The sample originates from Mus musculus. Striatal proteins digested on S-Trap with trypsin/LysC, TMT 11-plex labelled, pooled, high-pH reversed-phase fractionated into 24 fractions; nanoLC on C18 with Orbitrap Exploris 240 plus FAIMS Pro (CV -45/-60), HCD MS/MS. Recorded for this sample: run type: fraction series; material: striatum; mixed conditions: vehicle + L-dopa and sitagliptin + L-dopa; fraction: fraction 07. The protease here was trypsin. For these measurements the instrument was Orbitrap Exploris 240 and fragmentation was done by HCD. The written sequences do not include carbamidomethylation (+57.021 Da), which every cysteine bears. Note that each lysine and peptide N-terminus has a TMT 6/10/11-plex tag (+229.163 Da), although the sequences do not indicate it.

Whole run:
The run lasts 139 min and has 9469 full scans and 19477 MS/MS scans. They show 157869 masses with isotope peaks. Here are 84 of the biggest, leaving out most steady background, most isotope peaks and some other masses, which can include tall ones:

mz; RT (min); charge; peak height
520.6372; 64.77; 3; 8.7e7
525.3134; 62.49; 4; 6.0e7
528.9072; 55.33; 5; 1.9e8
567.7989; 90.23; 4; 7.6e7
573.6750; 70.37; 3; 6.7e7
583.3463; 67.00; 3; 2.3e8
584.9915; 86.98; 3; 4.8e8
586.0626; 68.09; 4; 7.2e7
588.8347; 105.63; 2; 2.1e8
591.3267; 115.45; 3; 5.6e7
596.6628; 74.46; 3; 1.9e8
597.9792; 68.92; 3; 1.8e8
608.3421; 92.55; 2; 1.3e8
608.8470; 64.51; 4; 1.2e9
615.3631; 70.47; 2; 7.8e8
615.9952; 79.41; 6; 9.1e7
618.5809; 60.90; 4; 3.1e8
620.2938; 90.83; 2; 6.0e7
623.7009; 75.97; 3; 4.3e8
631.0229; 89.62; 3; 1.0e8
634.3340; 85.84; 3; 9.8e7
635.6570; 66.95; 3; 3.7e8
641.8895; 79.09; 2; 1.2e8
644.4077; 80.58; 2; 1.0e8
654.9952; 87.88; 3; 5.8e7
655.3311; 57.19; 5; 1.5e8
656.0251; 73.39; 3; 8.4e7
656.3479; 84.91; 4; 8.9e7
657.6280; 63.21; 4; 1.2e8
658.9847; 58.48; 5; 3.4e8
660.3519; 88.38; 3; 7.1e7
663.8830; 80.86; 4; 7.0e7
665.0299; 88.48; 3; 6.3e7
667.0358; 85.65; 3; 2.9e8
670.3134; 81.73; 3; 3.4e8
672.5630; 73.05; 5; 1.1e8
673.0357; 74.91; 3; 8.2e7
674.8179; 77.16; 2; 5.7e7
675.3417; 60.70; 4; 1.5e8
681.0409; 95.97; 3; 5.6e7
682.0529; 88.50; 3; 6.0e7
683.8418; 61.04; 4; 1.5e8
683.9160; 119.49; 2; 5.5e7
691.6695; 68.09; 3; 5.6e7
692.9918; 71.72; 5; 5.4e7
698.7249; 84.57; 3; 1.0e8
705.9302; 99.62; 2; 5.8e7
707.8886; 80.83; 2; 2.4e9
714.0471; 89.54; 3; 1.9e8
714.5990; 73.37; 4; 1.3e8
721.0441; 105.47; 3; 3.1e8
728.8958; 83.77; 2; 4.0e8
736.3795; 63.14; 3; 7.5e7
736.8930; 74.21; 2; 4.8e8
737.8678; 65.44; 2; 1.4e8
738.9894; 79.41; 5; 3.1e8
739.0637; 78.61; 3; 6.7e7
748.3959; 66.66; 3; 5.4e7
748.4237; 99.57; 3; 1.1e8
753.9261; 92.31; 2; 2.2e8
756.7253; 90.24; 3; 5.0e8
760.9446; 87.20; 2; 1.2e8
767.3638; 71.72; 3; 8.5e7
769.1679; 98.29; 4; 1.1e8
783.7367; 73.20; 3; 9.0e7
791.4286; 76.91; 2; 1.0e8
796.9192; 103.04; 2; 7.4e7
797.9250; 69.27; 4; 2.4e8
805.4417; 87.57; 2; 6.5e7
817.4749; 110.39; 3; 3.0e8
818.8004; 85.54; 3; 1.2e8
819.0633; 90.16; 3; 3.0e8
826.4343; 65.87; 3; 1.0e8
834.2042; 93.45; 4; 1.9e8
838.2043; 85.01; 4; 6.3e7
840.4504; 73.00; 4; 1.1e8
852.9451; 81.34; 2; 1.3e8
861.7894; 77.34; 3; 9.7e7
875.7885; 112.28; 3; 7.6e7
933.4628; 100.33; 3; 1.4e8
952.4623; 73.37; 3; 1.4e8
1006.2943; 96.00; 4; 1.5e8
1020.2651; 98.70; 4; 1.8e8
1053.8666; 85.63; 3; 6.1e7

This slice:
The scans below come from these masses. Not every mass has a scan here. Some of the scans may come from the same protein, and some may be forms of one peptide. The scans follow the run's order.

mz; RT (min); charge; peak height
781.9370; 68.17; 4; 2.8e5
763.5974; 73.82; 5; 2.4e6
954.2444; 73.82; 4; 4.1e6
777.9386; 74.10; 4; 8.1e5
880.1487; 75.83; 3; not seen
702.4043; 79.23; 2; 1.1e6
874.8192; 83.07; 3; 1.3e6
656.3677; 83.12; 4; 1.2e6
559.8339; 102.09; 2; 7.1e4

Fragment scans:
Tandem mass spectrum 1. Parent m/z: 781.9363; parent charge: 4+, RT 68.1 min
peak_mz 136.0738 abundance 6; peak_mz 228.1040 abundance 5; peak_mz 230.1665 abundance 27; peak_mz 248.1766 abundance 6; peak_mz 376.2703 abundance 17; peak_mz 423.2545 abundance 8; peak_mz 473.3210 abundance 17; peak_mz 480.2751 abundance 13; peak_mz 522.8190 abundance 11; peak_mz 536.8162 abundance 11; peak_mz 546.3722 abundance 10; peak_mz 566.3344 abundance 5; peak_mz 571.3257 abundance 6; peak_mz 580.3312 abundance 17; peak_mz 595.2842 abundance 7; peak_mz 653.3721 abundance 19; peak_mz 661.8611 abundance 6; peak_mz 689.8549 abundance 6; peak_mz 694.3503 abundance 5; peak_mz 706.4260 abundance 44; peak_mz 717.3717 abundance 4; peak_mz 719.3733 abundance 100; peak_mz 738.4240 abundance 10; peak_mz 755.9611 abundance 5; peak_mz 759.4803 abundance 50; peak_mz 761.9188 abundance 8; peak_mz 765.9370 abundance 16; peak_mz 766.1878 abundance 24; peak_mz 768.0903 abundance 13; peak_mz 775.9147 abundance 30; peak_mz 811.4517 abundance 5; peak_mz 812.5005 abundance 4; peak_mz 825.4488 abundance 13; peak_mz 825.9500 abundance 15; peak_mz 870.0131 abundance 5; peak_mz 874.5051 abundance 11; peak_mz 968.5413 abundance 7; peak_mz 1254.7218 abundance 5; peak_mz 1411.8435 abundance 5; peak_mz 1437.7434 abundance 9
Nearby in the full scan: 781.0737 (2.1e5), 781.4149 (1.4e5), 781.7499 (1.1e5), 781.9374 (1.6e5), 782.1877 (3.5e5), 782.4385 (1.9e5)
Proposed peptides:
1. EKENLSYDLVPM[Oxidation]KN[Deamidated]GGVGIK (prob. 0.95)
From: Heat shock protein 105 kDa (Hsph1, Q61699)
Interpreted peaks: b8(2+) (719.3733) | y6 (759.4803) | y10-CH4SO(2+) (706.4260) | b9(2+) (775.9147) | intact tag (230.1665) | prec-CH4SO(4+) M+1 (766.1878) | b6(2+) (580.3312) | y1 (376.2703) | prec-CH4SO(4+) (765.9370) | b10(2+) M+1 (825.9500) | b4(2+) (480.2751) | b10(2+) (825.4488) | b5(2+) (536.8162) | y7 (874.5051) | y3 (546.3722) | y10(2+) (738.4240) | b8 (1437.7434) | b3(2+) (423.2545) | b6-H2O(2+) (571.3257) | b7(2+) (661.8611) | immonium Y (136.0738) | y10-CH4SO (1411.8435) | int. PM[Oxidation]KN[Deamidated] (717.3717)

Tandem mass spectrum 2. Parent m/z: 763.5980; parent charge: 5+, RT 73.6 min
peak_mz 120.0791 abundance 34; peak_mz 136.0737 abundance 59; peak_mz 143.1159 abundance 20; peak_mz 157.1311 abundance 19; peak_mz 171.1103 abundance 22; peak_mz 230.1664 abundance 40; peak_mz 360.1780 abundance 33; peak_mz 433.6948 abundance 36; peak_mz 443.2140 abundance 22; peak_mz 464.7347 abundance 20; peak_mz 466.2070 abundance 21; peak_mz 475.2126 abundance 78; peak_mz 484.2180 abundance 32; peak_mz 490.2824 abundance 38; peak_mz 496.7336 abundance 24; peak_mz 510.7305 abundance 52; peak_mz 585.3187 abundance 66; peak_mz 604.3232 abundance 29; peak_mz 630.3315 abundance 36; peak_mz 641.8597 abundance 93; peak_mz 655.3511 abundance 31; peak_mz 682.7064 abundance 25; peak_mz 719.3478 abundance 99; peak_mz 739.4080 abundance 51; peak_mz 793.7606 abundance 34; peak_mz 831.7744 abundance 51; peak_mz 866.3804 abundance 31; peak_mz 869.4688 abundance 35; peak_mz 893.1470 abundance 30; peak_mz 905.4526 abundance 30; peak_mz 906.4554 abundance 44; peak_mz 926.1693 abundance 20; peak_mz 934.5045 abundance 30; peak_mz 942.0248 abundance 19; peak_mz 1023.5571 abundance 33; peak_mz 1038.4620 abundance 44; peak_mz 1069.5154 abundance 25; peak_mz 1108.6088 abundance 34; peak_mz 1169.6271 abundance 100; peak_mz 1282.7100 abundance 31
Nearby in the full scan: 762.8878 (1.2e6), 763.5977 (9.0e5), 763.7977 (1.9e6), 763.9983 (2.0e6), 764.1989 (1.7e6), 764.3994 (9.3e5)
Proposed peptides:
1. LM[Oxidation]NDM[Oxidation]TAVALNYGIYKQDLPNAEEKPR (prob. 0.99)
From: Heat shock protein 105 kDa (Hsph1, Q61699)
Interpreted peaks: y8 (1169.6271) | b4 (719.3478) | y9(2+) (641.8597) | y8(2+) (585.3187) | immonium Y (136.0737) | y15(3+) (739.4080) | y17(3+) (831.7744) | b7 (1038.4620) | intact tag (230.1664) | b2 (490.2824) | y18(3+) (869.4688) | y15(2+) (1108.6088) | y16(3+) (793.7606) | y13(2+) (1023.5571) | y9 (1282.7100) | b5 (866.3804) | b4-CH4SO (655.3511) | y19(3+) (893.1470) | b3 (604.3232) | y13(3+) (682.7064) | int. AV (171.1103) | y20(3+) (926.1693) | int. AV-CO (143.1159) | y12(2+) (942.0248)

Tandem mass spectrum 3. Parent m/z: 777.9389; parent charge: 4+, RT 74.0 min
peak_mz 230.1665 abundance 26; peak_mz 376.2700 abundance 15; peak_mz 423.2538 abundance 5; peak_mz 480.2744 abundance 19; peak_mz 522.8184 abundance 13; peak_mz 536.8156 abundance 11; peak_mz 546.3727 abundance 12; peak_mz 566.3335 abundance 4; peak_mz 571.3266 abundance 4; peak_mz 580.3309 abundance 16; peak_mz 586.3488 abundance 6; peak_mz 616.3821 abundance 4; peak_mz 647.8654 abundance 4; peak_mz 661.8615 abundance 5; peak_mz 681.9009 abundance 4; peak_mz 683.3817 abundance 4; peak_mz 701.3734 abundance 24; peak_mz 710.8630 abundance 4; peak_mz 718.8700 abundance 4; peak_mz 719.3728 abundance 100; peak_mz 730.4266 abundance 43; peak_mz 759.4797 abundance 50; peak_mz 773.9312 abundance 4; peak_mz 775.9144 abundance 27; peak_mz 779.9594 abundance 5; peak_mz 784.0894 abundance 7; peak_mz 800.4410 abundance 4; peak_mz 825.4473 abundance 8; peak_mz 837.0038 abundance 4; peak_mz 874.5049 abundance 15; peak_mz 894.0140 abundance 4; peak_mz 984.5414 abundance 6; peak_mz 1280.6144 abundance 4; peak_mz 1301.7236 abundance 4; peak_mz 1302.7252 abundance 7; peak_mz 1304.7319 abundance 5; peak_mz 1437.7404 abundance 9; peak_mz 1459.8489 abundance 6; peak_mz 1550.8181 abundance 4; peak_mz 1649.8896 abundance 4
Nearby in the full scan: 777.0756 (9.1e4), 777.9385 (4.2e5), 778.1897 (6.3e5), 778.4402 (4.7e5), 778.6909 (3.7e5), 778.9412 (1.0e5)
Relative to scan 1, this peptide measures about 15.99 Da lighter. Shared peaks include that scan's b8, b8(2+), b9(2+), b10(2+), y1, y3, y6 and y7. Moved by the same mass, divided by the ion's charge: that scan's y10(2+) to 730.4266.
Proposed peptides:
1. EKENLSYDLVPMKN[Deamidated]GGVGIK (prob. 0.99)
From: Heat shock protein 105 kDa (Hsph1, Q61699)
Interpreted peaks: b8(2+) (719.3728) | y6 (759.4797) | y10(2+) (730.4266) | b9(2+) (775.9144) | intact tag (230.1665) | int. PMKN[Deamidated] (701.3734) | b4(2+) (480.2744) | b6(2+) (580.3309) | y1 (376.2700) | y7 (874.5049) | y3 (546.3727) | b5(2+) (536.8156) | b8 (1437.7404) | b10(2+) (825.4473) | b14(3+) (784.0894) | y10 (1459.8489) | int. PMK (586.3488) | b7(2+) (661.8615) | b3(2+) (423.2538) | y11(2+) (779.9594) | y8(2+) (616.3821) | y13(2+) (894.0140) | b10 (1649.8896) | b9 (1550.8181) | y9(2+) (681.9009) | b6-H2O(2+) (571.3266) | b8-NH3(2+) (710.8630)

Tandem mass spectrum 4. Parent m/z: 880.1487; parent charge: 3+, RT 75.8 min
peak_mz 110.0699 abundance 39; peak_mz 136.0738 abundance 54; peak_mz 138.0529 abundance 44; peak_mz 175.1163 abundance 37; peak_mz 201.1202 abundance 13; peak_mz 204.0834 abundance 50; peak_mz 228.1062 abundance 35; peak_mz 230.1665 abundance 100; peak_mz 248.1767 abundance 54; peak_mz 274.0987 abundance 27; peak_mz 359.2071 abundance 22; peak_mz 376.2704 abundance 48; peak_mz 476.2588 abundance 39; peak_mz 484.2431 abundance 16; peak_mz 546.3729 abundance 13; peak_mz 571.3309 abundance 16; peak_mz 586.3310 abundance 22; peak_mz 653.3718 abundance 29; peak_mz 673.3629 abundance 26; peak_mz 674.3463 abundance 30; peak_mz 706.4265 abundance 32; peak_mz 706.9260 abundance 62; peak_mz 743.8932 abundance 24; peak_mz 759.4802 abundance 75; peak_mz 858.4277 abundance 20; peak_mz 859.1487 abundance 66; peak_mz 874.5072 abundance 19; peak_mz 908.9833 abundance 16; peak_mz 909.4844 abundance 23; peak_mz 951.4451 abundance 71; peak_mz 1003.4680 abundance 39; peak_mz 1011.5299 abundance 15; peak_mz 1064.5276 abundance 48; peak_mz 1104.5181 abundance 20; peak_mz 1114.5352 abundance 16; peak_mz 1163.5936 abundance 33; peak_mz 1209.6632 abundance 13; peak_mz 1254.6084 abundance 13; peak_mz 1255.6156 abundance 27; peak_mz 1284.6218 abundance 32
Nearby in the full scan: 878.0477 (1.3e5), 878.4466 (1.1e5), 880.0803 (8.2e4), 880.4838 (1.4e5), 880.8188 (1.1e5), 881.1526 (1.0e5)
Against scan 1, the neutral mass is about 486.29 Da lighter. Shared peaks include scan 1's y1, y3, y6 and y7. Moved by the same mass: that scan's b8 to 951.4451 (b6 here).
Proposed peptides:
1. ENLSYDLVPM[Oxidation]KN[Deamidated]GGVGIK (prob. 0.90)
From: Heat shock protein 105 kDa (Hsph1, Q61699)
Interpreted peaks: intact tag (230.1665) | y6 (759.4802) | b6 (951.4451) | immonium Y (136.0738) | b7 (1064.5276) | y1 (376.2704) | b8 (1163.5936) | b4 (673.3629) | b1 (359.2071) | b3 (586.3310) | y7 (874.5072) | y3 (546.3729)

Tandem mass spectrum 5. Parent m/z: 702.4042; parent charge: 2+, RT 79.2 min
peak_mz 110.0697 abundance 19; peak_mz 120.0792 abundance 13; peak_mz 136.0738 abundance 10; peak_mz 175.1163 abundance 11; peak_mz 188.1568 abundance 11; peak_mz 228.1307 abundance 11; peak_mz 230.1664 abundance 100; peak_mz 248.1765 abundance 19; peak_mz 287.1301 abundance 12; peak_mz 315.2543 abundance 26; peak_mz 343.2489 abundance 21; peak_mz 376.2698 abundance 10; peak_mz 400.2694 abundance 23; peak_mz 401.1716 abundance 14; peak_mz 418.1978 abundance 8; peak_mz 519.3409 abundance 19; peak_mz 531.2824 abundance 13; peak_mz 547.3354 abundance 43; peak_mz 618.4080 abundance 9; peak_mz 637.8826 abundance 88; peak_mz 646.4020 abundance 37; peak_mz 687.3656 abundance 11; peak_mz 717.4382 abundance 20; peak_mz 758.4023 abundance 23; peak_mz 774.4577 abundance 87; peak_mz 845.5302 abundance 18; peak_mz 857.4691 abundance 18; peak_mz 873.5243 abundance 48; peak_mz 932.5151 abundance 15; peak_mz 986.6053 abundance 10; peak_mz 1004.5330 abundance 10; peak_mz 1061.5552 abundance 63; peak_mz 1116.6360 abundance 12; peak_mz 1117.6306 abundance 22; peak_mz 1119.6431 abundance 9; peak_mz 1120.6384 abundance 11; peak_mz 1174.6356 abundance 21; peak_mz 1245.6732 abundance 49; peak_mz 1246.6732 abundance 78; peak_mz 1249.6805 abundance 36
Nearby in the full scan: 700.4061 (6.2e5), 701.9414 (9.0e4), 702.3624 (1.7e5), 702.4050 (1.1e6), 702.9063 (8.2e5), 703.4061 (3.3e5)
Proposed peptides:
1. LGFVAGVINRE (prob. 0.99)
From: V-type proton ATPase 116 kDa subunit a 1 (Atp6v0a1, Q9Z1G4)
Interpreted peaks: intact tag (230.1664) | b6 (774.4577) | y10 (1061.5552) | b7 (873.5243) | b3 (547.3354) | b4 (646.4020) | a1 (315.2543) | b2 (400.2694) | y7 (758.4023) | b1 (343.2489) | b5 (717.4382) | a3 (519.3409) | a7 (845.5302) | y8 (857.4691) | y3-NH3 (401.1716) | y4 (531.2824) | immonium F (120.0792) | y2-NH3 (287.1301) | int. IN (228.1307) | y6 (687.3656) | y9 (1004.5330) | b8 (986.6053) | a4 (618.4080) | y3 (418.1978)

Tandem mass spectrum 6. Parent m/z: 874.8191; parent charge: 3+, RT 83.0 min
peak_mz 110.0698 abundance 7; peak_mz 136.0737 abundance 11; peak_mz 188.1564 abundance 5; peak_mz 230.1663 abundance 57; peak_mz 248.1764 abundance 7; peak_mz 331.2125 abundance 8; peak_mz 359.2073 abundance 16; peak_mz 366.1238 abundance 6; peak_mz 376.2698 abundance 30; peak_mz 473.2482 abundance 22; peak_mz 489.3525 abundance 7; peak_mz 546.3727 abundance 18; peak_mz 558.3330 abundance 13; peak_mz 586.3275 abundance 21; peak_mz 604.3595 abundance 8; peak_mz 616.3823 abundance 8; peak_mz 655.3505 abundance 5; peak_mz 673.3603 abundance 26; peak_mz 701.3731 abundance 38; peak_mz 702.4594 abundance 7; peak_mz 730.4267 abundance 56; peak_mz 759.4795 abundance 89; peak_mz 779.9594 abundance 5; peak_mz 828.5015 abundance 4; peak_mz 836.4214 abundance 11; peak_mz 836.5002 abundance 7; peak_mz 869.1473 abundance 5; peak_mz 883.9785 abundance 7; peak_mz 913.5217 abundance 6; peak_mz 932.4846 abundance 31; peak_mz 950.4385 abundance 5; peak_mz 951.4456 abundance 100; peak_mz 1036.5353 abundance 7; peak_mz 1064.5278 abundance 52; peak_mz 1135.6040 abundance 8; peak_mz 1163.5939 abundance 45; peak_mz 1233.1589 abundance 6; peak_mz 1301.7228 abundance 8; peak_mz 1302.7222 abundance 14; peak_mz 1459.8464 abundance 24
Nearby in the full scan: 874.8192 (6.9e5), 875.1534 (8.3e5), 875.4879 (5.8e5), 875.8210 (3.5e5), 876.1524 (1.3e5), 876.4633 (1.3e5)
Against scan 4, this peptide measures about 15.99 Da lighter. Recurring here: that scan's b3, b4, b6, b7, b8, y1, y3 and y6.
Proposed peptides:
1. ENLSYDLVPMKN[Deamidated]GGVGIK (prob. 0.99)
From: Heat shock protein 105 kDa (Hsph1, Q61699)
Interpreted peaks: b6 (951.4456) | y6 (759.4795) | intact tag (230.1663) | y10(2+) (730.4267) | b7 (1064.5278) | b8 (1163.5939) | int. PMKN[Deamidated] (701.3731) | b12(2+) (932.4846) | y1 (376.2698) | b4 (673.3603) | y10 (1459.8464) | b2 (473.2482) | b3 (586.3275) | y3 (546.3727) | b1 (359.2073) | a3 (558.3330) | b5 (836.4214) | immonium Y (136.0737) | y8(2+) (616.3823) | a1 (331.2125) | a8 (1135.6040) | y2 (489.3525) | y12(2+) (836.5002) | y5 (702.4594) | a7 (1036.5353) | int. SYD (366.1238) | b4-H2O (655.3505) | y11(2+) (779.9594) | prec-NH3(3+) (869.1473)

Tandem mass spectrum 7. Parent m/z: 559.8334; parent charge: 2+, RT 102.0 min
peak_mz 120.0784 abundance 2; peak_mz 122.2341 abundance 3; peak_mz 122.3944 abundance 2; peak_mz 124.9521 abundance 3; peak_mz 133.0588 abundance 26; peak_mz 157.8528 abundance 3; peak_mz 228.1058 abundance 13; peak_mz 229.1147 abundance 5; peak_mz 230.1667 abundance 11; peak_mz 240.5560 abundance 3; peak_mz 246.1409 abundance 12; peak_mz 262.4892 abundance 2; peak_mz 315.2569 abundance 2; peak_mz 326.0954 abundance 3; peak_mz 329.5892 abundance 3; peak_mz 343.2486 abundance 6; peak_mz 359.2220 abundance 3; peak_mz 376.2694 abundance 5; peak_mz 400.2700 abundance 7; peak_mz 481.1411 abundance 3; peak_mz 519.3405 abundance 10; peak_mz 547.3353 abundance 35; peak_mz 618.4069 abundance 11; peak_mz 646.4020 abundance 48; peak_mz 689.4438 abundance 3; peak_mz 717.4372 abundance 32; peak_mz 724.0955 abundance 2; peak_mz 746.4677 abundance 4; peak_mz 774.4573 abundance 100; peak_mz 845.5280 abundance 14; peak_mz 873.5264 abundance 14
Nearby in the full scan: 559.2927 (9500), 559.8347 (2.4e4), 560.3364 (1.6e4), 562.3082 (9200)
Compared with scan 5, this peptide measures about 285.14 Da lighter. Shared peaks include that scan's b1, b2, b3, b4, b5, b6 and b7. Moved by the same mass: scan 5's y3 to 133.0588 (y1 here), y4 to 246.1409 (y2 here).
Proposed peptides:
1. LGFVAGVIN (prob. 0.99)
From: V-type proton ATPase 116 kDa subunit a 1 (Atp6v0a1, Q9Z1G4)
Interpreted peaks: b6 (774.4573) | b4 (646.4020) | b3 (547.3353) | b5 (717.4372) | y1 (133.0588) | b7 (873.5264) | a7 (845.5280) | y2 (246.1409) | intact tag (230.1667) | a4 (618.4069) | a3 (519.3405) | b2 (400.2700) | b1 (343.2486) | y2-NH3 (229.1147) | a6 (746.4677) | a5 (689.4438) | immonium F (120.0784) | a1 (315.2569)

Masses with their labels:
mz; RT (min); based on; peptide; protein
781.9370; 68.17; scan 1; EKENLSYDLVPM[Oxidation]KN[Deamidated]GGVGIK; Hsph1
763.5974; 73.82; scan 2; LM[Oxidation]NDM[Oxidation]TAVALNYGIYKQDLPNAEEKPR; Hsph1
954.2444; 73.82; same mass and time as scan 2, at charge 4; LM[Oxidation]NDM[Oxidation]TAVALNYGIYKQDLPNAEEKPR; Hsph1
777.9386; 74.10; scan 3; EKENLSYDLVPMKN[Deamidated]GGVGIK; Hsph1
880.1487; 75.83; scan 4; ENLSYDLVPM[Oxidation]KN[Deamidated]GGVGIK; Hsph1
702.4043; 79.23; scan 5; LGFVAGVINRE; Atp6v0a1
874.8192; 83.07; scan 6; ENLSYDLVPMKN[Deamidated]GGVGIK; Hsph1
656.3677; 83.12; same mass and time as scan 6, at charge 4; ENLSYDLVPMKN[Deamidated]GGVGIK; Hsph1
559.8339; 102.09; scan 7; LGFVAGVIN; Atp6v0a1

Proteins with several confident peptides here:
- Scans 1, 2, 3, 4 and 6: 3 peptides of Heat shock protein 105 kDa (Hsph1, Q61699). These scans cover residues 83-102 and 170-196 of its 858 residues.
- Scans 5 and 7: 2 peptides of V-type proton ATPase 116 kDa subunit a 1 (Atp6v0a1, Q9Z1G4). These scans cover residues 175-185 of its 839 residues.